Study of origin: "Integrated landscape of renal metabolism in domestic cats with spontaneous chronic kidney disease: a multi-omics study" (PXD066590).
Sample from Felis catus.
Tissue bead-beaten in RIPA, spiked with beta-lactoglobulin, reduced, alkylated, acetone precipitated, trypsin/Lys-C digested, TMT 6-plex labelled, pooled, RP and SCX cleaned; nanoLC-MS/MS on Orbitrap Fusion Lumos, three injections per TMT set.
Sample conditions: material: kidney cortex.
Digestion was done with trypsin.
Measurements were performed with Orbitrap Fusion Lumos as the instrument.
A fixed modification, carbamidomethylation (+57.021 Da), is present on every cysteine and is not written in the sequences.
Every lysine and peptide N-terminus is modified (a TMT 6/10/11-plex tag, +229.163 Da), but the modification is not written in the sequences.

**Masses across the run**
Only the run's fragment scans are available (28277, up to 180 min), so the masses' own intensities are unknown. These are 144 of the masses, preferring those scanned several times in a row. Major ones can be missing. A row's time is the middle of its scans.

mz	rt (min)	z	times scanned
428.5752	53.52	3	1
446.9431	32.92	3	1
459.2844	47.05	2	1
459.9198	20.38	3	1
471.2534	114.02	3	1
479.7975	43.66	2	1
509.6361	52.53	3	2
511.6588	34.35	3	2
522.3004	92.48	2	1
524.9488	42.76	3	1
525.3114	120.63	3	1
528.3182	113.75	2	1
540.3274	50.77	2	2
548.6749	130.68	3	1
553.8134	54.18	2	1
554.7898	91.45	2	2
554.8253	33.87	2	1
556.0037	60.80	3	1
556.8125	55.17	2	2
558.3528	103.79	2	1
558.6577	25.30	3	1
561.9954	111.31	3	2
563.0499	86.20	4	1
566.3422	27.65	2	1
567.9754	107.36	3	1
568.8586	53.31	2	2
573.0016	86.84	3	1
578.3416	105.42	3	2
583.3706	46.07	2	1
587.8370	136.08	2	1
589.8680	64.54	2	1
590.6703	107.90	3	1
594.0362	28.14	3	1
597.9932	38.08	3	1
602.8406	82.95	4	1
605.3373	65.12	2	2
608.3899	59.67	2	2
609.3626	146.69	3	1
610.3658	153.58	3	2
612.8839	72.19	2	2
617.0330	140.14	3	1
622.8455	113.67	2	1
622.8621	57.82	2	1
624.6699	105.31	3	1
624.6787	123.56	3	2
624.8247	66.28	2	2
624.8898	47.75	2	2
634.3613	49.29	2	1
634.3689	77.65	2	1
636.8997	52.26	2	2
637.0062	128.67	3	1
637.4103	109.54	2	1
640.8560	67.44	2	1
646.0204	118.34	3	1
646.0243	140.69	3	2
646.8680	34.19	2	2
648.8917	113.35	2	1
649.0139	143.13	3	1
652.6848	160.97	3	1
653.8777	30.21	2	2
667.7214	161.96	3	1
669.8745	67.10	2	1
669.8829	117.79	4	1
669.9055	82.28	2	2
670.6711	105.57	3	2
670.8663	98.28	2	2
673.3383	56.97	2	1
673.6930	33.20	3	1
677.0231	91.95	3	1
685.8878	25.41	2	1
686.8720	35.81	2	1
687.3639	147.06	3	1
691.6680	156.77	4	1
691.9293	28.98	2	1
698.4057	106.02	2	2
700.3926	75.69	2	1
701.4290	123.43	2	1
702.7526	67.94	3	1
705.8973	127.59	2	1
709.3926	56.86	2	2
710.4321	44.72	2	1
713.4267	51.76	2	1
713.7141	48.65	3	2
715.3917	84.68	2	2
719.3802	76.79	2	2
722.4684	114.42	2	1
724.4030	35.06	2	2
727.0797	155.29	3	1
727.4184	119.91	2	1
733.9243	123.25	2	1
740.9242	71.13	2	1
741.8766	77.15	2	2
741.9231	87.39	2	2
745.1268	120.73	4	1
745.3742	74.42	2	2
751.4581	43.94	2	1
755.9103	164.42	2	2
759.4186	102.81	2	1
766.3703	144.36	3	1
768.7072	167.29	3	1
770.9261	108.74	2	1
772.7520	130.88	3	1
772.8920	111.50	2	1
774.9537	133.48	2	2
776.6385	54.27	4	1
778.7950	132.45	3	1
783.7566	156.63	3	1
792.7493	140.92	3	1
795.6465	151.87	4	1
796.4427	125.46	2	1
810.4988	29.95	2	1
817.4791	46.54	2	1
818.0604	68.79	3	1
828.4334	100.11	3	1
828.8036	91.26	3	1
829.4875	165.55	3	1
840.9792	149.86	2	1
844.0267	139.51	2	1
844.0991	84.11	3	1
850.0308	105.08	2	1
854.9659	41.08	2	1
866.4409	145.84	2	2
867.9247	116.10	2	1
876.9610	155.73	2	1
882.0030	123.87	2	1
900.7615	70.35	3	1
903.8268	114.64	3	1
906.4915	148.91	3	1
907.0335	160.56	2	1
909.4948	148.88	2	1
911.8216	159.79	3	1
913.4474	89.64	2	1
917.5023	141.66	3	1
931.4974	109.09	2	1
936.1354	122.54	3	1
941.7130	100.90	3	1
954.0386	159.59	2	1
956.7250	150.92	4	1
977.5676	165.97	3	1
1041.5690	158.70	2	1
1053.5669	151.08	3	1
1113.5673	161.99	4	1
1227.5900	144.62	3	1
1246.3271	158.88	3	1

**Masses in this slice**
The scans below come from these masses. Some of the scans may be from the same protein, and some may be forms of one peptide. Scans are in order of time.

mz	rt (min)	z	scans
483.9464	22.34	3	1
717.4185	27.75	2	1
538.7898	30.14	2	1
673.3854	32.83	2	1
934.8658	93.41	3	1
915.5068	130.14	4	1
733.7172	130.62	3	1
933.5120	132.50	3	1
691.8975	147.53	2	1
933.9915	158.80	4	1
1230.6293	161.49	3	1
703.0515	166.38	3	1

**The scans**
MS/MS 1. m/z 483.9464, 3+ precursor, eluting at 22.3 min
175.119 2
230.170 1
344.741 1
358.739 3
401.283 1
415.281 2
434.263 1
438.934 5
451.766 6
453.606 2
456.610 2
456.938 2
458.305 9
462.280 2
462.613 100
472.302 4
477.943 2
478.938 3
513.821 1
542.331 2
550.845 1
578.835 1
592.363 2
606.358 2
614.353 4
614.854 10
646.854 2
Top hit: KELNM(ox)GQR (prob. 0.90)
Protein: Medium-chain specific acyl-CoA dehydrogenase, mitochondrial (ALDH1A3, A0ABI7Y1A1)
Fragment assignments:
* 175.119 = y1
* 230.170 = intact tag
* 358.739 = b2^2+
* 415.281 = b3^2+
* 462.613 = p-CH4SO^3+
* 472.302 = b4^2+
* 477.943 = p-H2O^3+

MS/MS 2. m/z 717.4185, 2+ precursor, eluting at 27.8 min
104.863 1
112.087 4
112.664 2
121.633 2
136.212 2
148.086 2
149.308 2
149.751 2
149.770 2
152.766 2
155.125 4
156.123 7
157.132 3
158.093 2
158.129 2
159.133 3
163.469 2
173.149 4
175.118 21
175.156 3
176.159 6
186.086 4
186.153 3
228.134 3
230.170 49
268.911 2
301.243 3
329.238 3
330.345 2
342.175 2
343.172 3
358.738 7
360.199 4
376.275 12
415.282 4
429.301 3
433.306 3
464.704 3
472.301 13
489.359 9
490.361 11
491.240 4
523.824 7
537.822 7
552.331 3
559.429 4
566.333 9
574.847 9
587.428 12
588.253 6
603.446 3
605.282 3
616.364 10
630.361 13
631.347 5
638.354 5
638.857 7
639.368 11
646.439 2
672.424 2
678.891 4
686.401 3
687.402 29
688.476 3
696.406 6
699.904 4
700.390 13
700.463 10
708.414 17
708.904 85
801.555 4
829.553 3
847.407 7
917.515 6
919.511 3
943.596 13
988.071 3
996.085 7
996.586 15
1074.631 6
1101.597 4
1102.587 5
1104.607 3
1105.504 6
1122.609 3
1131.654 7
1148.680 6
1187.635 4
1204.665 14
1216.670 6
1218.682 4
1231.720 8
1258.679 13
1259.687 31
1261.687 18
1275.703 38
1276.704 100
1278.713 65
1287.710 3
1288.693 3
Top hit: KELNMGQR (prob. 0.98)
Protein: Medium-chain specific acyl-CoA dehydrogenase, mitochondrial (ALDH1A3, A0ABI7Y1A1)
Fragment assignments:
* 112.087 = immonium R-NH3
* 158.093 = y1-NH3
* 175.118 = y1
* 230.170 = intact tag
* 343.172 = y3-NH3
* 360.199 = y3
* 472.301 = b4^2+
* 491.240 = y4
* 537.822 = b5^2+
* 559.429 = a1
* 566.333 = b6^2+
* 587.428 = b1
* 588.253 = y5-NH3
* 605.282 = y5
* 630.361 = b7^2+
* 688.476 = a2
* 708.414 = p-H2O^2+
* 708.904 = p-NH3^2+
* 801.555 = a3
* 829.553 = b3
* 847.407 = y7
* 943.596 = b4
* 1074.631 = b5
* 1131.654 = b6

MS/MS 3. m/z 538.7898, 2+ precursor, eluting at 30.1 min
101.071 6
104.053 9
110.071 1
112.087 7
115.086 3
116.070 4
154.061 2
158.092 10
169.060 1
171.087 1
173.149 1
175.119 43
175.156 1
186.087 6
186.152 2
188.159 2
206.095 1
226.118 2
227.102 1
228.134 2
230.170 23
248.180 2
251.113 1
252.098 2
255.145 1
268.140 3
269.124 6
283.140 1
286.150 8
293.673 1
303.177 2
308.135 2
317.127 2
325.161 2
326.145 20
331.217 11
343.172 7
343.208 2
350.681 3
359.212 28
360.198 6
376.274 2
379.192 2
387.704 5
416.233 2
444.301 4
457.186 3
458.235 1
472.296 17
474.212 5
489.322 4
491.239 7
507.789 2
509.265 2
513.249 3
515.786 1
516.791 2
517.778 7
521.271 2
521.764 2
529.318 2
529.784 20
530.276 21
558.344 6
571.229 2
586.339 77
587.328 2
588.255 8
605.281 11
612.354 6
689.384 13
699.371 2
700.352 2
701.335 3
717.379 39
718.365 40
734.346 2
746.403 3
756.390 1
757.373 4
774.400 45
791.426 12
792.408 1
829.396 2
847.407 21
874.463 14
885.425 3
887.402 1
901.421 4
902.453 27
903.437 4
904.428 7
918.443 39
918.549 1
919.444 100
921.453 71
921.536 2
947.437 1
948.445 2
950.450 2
Relative to scan 2, this peptide measures about 357.26 Da lighter. Shared peaks include that scan's y1, y3, y4 and y5. Shifted by that mass: that scan's b3 to 472.296 (b2 here), b4 to 586.339 (b3 here), b5 to 717.379 (b4 here), b6 to 774.400 (b5 here).
Top hit: ELNMGQR (prob. 0.99)
Protein: Medium-chain specific acyl-CoA dehydrogenase, mitochondrial (ALDH1A3, A0ABI7Y1A1)
Fragment assignments:
* 101.071 = immonium Q
* 104.053 = immonium M
* 112.087 = immonium R-NH3
* 158.092 = y1-NH3
* 175.119 = y1
* 186.087 = GQ internal
* 228.134 = LN internal
* 230.170 = intact tag
* 286.150 = y2-NH3
* 303.177 = y2
* 317.127 = MGQ internal
* 331.217 = a1
* 343.172 = y3-NH3
* 359.212 = b1
* 360.198 = y3
* 444.301 = a2
* 472.296 = b2
* 474.212 = y4-NH3
* 491.239 = y4
* 529.784 = p-H2O^2+
* 530.276 = p-NH3^2+
* 558.344 = a3
* 586.339 = b3
* 588.255 = y5-NH3
* 605.281 = y5
* 689.384 = a4
* 699.371 = b4-H2O
* 700.352 = b4-NH3
* 701.335 = y6-NH3
* 717.379 = b4
* 718.365 = y6
* 746.403 = a5
* 756.390 = b5-H2O
* 757.373 = b5-NH3
* 774.400 = b5
* 874.463 = a6
* 885.425 = b6-NH3
* 902.453 = b6

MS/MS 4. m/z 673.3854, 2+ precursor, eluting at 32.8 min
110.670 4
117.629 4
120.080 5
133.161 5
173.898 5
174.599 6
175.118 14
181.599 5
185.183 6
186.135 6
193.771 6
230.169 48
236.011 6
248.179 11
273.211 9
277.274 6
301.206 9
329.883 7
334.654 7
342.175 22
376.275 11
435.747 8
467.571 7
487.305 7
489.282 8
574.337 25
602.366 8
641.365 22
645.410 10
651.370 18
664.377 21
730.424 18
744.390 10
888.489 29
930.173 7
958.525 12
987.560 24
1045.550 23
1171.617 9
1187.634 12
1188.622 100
Top hit: ASTLQTGVPSR (prob. 0.99)
Protein: Ig-like domain-containing protein (A0ABI7VYA7)
Fragment assignments:
* 175.118 = y1
* 230.169 = intact tag
* 273.211 = a1
* 301.206 = b1
* 342.175 = y3-NH3
* 489.282 = b3
* 602.366 = b4
* 664.377 = p-H2O^2+
* 730.424 = b5
* 744.390 = y7
* 888.489 = b7
* 958.525 = y9
* 987.560 = b8
* 1045.550 = y10

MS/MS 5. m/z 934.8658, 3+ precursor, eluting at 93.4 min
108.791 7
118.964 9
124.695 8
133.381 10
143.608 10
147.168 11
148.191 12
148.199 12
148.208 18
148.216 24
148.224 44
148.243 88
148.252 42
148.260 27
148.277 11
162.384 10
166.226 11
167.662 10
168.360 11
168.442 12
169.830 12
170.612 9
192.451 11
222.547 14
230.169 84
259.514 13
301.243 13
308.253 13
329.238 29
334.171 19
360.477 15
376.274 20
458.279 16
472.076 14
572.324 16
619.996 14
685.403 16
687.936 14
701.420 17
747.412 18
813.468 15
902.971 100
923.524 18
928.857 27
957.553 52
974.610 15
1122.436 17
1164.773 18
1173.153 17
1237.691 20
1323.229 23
Top hit: VENIQTLSSAESKPIQENK (prob. 0.99)
Protein: Rap-GAP domain-containing protein (RALGAPA2, A0ABI7VXV9)
Fragment assignments:
* 230.169 = intact tag
* 301.243 = a1
* 329.238 = b1
* 376.274 = y1
* 458.279 = b2
* 572.324 = b3
* 685.403 = b4
* 701.420 = y8^2+
* 747.412 = y4
* 813.468 = b5
* 923.524 = b13^2+
* 928.857 = p-H2O^3+
* 957.553 = y6
* 1173.153 = y17^2+
* 1237.691 = y18^2+

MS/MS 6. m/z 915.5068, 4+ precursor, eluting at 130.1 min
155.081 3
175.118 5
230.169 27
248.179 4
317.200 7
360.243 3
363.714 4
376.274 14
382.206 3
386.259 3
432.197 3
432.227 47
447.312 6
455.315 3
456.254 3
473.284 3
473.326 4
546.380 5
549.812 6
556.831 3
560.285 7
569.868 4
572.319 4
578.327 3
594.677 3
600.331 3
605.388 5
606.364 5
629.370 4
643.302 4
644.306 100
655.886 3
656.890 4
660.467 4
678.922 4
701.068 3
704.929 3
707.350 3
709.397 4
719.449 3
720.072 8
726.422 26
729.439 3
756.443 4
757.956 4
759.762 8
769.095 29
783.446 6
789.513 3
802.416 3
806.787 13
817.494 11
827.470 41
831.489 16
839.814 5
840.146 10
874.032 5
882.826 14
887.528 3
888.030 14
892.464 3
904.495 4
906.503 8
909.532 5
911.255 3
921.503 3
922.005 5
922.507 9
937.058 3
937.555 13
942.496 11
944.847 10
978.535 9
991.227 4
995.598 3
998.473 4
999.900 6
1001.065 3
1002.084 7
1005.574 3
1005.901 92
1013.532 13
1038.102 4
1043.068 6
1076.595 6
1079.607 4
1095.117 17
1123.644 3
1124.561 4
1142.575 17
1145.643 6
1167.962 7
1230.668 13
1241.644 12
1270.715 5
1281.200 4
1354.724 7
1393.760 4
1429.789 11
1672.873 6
Top hit: SDPDPKTPAGKAFTGFIVEADTPGVQIGR (prob. 0.99)
Protein: Medium-chain specific acyl-CoA dehydrogenase, mitochondrial (ALDH1A3, A0ABI7Y1A1)
Fragment assignments:
* 155.081 = PG internal
* 175.118 = y1
* 230.169 = intact tag
* 317.200 = b1
* 363.714 = y7^2+
* 382.206 = PGVQ internal
* 432.227 = b2
* 455.315 = PK internal
* 456.254 = y4-NH3
* 473.284 = y4
* 549.812 = b6^2+
* 594.677 = b11^3+
* 600.331 = b7^2+
* 629.370 = y6
* 644.306 = b4
* 701.068 = b14^3+
* 709.397 = y7-NH3
* 720.072 = b15^3+
* 726.422 = y7
* 769.095 = b16^3+
* 806.787 = b17^3+
* 827.470 = y8
* 839.814 = b18^3+
* 840.146 = b18^3+ isotope
* 882.826 = b19^3+
* 906.503 = b20^3+
* 942.496 = y9
* 944.847 = b21^3+
* 978.535 = b22^3+
* 1005.901 = y25^3+
* 1013.532 = y10
* 1076.595 = y27^3+
* 1079.607 = b15^2+
* 1124.561 = y11-H2O
* 1142.575 = y11
* 1230.668 = y22^2+
* 1241.644 = y12
* 1281.200 = y23^2+
* 1354.724 = y13

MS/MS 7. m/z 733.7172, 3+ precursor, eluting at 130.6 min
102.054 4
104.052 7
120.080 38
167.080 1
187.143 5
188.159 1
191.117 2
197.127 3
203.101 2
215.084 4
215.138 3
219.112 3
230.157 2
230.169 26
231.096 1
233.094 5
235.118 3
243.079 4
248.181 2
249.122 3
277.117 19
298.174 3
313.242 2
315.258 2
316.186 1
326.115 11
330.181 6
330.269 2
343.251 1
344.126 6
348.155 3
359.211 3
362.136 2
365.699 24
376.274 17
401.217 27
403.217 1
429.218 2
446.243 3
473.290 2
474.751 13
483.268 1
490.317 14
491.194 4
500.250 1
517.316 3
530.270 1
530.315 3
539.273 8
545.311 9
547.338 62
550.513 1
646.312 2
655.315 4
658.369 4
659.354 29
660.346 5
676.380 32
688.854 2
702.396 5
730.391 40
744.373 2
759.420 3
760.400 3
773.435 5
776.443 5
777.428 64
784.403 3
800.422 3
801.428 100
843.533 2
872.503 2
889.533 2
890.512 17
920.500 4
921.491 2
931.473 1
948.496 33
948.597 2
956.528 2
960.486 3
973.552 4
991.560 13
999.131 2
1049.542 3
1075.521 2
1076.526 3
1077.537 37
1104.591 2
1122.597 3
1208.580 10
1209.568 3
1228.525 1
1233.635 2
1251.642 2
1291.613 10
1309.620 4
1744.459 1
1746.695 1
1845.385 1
Top hit: ESVNAAFEMTLTEGNK (prob. 0.99)
Protein: Enoyl-CoA hydratase, mitochondrial (A0ABI7X9J1)
Fragment assignments:
* 102.054 = immonium E
* 104.052 = immonium M
* 120.080 = immonium F
* 187.143 = TL-CO internal
* 191.117 = AF-CO internal
* 197.127 = TL-H2O internal
* 203.101 = TE-CO internal
* 215.084 = MT-H2O internal
* 215.138 = TL internal
* 219.112 = AF internal
* 230.169 = intact tag
* 231.096 = TE internal
* 233.094 = MT internal
* 249.122 = FE-CO internal
* 277.117 = FE internal
* 298.174 = TLT-H2O internal
* 316.186 = TLT internal
* 330.181 = y4-NH3^2+
* 344.126 = EMT-H2O internal
* 348.155 = AFE internal
* 359.211 = b1
* 362.136 = EMT internal
* 376.274 = y1
* 446.243 = b2
* 473.290 = y2-NH3
* 490.317 = y2
* 517.316 = a3
* 530.315 = y3-NH3
* 545.311 = b3
* 547.338 = y3
* 658.369 = y4-H2O
* 659.354 = b4
* 676.380 = y4
* 702.396 = a5
* 730.391 = b5
* 759.420 = y5-H2O
* 760.400 = y5-NH3
* 773.435 = a6
* 777.428 = y5
* 784.403 = b6-NH3
* 801.428 = b6
* 872.503 = y6-H2O
* 890.512 = y6
* 920.500 = a7
* 931.473 = b7-NH3
* 948.496 = b7
* 973.552 = y7-H2O
* 991.560 = y7
* 1049.542 = a8
* 1077.537 = b8
* 1104.591 = y8-H2O
* 1122.597 = y8
* 1208.580 = b9
* 1233.635 = y9-H2O
* 1251.642 = y9
* 1291.613 = b10-H2O
* 1309.620 = b10

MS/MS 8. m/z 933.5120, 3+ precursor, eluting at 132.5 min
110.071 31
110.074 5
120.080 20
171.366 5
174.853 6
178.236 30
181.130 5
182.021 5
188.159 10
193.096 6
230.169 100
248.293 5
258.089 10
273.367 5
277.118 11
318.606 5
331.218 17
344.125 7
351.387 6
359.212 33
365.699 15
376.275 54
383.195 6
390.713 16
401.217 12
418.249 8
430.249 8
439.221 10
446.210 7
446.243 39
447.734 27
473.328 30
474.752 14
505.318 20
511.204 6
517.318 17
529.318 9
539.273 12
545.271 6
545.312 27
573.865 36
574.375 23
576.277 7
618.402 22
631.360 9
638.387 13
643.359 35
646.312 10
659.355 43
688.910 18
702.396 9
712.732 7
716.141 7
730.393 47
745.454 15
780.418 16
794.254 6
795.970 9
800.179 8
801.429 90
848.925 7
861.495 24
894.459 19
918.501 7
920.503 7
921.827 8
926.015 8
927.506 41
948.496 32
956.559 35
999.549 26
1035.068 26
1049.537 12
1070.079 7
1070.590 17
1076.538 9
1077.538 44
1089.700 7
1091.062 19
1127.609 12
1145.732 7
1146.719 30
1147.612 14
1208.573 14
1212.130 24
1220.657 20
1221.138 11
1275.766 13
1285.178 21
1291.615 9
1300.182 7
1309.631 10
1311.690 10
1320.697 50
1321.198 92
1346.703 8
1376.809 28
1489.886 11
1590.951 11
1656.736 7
Relative to scan 7, this peptide measures about 599.38 Da heavier. Shared peaks include that scan's b4, b5, b6, b7, b8, b9, b10 and y1. Shifted by that mass: scan 7's y2 to 1089.700 (y5 here), y3 to 1146.719 (y6 here), y4 to 1275.766 (y7 here), y5 to 1376.809 (y8 here), y6 to 1489.886 (y9 here).
Top hit: ESVNAAFEMTLTEGNKLEK (prob. 0.99)
Protein: Enoyl-CoA hydratase, mitochondrial (A0ABI7X9J1)
Fragment assignments:
* 120.080 = immonium F
* 230.169 = intact tag
* 277.118 = FE internal
* 331.218 = a1
* 359.212 = b1
* 376.275 = y1
* 418.249 = a2
* 446.243 = b2
* 505.318 = y2
* 517.318 = a3
* 545.312 = b3
* 573.865 = y6^2+
* 618.402 = y3
* 631.360 = a4
* 638.387 = y7^2+
* 659.355 = b4
* 688.910 = y8^2+
* 702.396 = a5
* 730.393 = b5
* 745.454 = y9^2+
* 795.970 = y10^2+
* 801.429 = b6
* 861.495 = y11^2+
* 920.503 = a7
* 926.015 = y12^2+
* 927.506 = p-H2O^3+
* 948.496 = b7
* 999.549 = y13^2+
* 1035.068 = y14^2+
* 1070.590 = y15^2+
* 1077.538 = b8
* 1089.700 = y5
* 1091.062 = b16^2+
* 1127.609 = y16^2+
* 1146.719 = y6
* 1147.612 = b17^2+
* 1208.573 = b9
* 1212.130 = b18^2+
* 1220.657 = y18^2+
* 1275.766 = y7
* 1291.615 = b10-H2O
* 1309.631 = b10
* 1376.809 = y8
* 1489.886 = y9
* 1590.951 = y10

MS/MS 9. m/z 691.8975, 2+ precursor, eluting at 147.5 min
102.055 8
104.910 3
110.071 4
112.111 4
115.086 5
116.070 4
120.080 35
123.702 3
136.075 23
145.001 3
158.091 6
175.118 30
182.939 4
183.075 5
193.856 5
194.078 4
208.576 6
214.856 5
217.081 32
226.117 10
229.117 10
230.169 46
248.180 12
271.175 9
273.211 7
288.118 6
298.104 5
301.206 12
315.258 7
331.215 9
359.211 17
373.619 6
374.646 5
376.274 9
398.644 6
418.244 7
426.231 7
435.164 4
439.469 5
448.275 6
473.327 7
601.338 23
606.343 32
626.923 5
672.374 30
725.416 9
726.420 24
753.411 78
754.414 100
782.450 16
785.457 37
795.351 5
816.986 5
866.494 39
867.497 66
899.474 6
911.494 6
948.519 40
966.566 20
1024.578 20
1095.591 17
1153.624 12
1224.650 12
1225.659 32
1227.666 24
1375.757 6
Top hit: ELEALYFLR (prob. 0.99)
Protein: Complex 1 LYR protein domain-containing protein (ETFRF1, A0ABI7XVA7)
Fragment assignments:
* 102.055 = immonium E
* 120.080 = immonium F
* 136.075 = immonium Y
* 158.091 = y1-NH3
* 175.118 = y1
* 230.169 = intact tag
* 271.175 = y2-NH3
* 331.215 = a1
* 359.211 = b1
* 418.244 = y3-NH3
* 601.338 = b3
* 672.374 = b4
* 782.450 = y6
* 785.457 = b5
* 911.494 = y7
* 948.519 = b6
* 1024.578 = y8
* 1095.591 = b7

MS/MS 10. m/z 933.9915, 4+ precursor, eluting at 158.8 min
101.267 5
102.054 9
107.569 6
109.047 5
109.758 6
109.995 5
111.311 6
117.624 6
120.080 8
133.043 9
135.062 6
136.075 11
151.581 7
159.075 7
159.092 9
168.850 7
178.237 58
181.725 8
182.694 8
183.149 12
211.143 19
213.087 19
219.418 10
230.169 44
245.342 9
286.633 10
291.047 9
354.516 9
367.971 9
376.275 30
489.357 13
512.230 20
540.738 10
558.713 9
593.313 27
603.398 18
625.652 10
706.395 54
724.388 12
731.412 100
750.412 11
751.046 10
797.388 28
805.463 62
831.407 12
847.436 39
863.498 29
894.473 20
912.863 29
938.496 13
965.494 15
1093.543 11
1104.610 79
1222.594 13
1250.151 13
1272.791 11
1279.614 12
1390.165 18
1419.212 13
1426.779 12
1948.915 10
Top hit: AYEIVCQEGSNLNPDLGELVVVPLYPEEK (prob. 0.90)
Protein: Helicase ATP-binding domain-containing protein (DHX32, A0ABI7WZS1)
Fragment assignments:
* 102.054 = immonium E
* 133.043 = immonium C(cam)
* 136.075 = immonium Y
* 230.169 = intact tag
* 376.275 = y1
* 512.230 = PDLGE internal
* 593.313 = b3
* 706.395 = b4
* 731.412 = y4
* 805.463 = b5
* 894.473 = y5
* 965.494 = b6
* 1093.543 = b7
* 1104.610 = y7
* 1222.594 = b8
* 1279.614 = b9

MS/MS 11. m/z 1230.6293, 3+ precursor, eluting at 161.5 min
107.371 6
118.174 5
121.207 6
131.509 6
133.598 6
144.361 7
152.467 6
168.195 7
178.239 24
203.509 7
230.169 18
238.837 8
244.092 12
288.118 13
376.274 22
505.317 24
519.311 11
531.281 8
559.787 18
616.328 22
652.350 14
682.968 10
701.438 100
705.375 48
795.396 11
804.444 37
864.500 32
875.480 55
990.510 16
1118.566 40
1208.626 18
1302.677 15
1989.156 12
Top hit: AFAADVAN(deam)QLATDAVQIFGGSGFNTEYPVEK (prob. 0.90)
Protein: Medium-chain specific acyl-CoA dehydrogenase, mitochondrial (ALDH1A3, A0ABI7Y1A1)
Fragment assignments:
* 230.169 = intact tag
* 244.092 = N(deam)Q internal
* 288.118 = ATD internal
* 376.274 = y1
* 505.317 = y2
* 519.311 = b3
* 701.438 = y4
* 705.375 = b5
* 804.444 = b6
* 864.500 = y5
* 875.480 = b7
* 990.510 = b8
* 1118.566 = b9
* 1208.626 = y8
* 1302.677 = b11

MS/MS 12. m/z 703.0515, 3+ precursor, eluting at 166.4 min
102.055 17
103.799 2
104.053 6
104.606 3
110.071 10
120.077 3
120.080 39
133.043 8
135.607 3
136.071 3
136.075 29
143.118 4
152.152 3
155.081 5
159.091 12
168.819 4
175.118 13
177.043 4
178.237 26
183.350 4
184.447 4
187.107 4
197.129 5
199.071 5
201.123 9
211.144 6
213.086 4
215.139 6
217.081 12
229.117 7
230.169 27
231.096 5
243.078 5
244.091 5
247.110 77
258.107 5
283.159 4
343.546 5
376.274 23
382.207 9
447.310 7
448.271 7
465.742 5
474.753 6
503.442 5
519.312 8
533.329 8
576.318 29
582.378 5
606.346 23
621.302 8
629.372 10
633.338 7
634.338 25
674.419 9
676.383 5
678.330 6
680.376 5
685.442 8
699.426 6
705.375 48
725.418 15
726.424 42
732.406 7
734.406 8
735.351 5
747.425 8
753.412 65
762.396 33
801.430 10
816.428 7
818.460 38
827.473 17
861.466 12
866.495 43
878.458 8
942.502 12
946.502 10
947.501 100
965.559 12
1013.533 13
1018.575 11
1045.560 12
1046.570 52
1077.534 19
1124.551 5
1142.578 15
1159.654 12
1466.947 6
Compared with scan 6, the neutral mass is about 1551.87 Da lighter. Recurring here: scan 6's y1, y6, y7, y8, y9, y10 and y11.
Top hit: AFTGFIVEADTPGVQIGR (prob. 0.99)
Protein: Medium-chain specific acyl-CoA dehydrogenase, mitochondrial (ALDH1A3, A0ABI7Y1A1)
Fragment assignments:
* 102.055 = immonium E
* 120.080 = immonium F
* 175.118 = y1
* 230.169 = intact tag
* 382.207 = PGVQ internal
* 448.271 = b2
* 606.346 = b4
* 629.372 = y6
* 725.418 = a5
* 726.424 = y7
* 753.412 = b5
* 827.473 = y8
* 866.495 = b6
* 942.502 = y9
* 965.559 = b7
* 1013.533 = y10
* 1142.578 = y11

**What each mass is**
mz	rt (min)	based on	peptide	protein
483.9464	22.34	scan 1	KELNM(ox)GQR	ALDH1A3
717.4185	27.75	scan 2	KELNMGQR	ALDH1A3
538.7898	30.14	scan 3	ELNMGQR	ALDH1A3
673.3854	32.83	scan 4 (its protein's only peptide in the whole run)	ASTLQTGVPSR	Ig-like domain-containing protein (A0ABI7VYA7) (rests on one peptide)
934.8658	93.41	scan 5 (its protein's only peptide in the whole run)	VENIQTLSSAESKPIQENK	RALGAPA2 (rests on one peptide)
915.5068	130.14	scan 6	SDPDPKTPAGKAFTGFIVEADTPGVQIGR	ALDH1A3
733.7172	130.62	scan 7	ESVNAAFEMTLTEGNK	Enoyl-CoA hydratase, mitochondrial (A0ABI7X9J1)
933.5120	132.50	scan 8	ESVNAAFEMTLTEGNKLEK	Enoyl-CoA hydratase, mitochondrial (A0ABI7X9J1)
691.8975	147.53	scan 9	ELEALYFLR	ETFRF1
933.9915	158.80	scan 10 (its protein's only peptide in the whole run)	AYEIVCQEGSNLNPDLGELVVVPLYPEEK	DHX32 (rests on one peptide)
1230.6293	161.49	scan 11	AFAADVAN(deam)QLATDAVQIFGGSGFNTEYPVEK	ALDH1A3
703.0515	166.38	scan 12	AFTGFIVEADTPGVQIGR	ALDH1A3

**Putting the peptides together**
- Scans 1, 2, 3, 6, 11 and 12: 5 peptides of Medium-chain specific acyl-CoA dehydrogenase, mitochondrial (ALDH1A3, A0ABI7Y1A1). These scans cover residues 267-303 and 419-449 of its 481 residues.
- Scans 7 and 8: 2 peptides of Enoyl-CoA hydratase, mitochondrial (A0ABI7X9J1). These scans cover residues 466-484 of its 514 residues.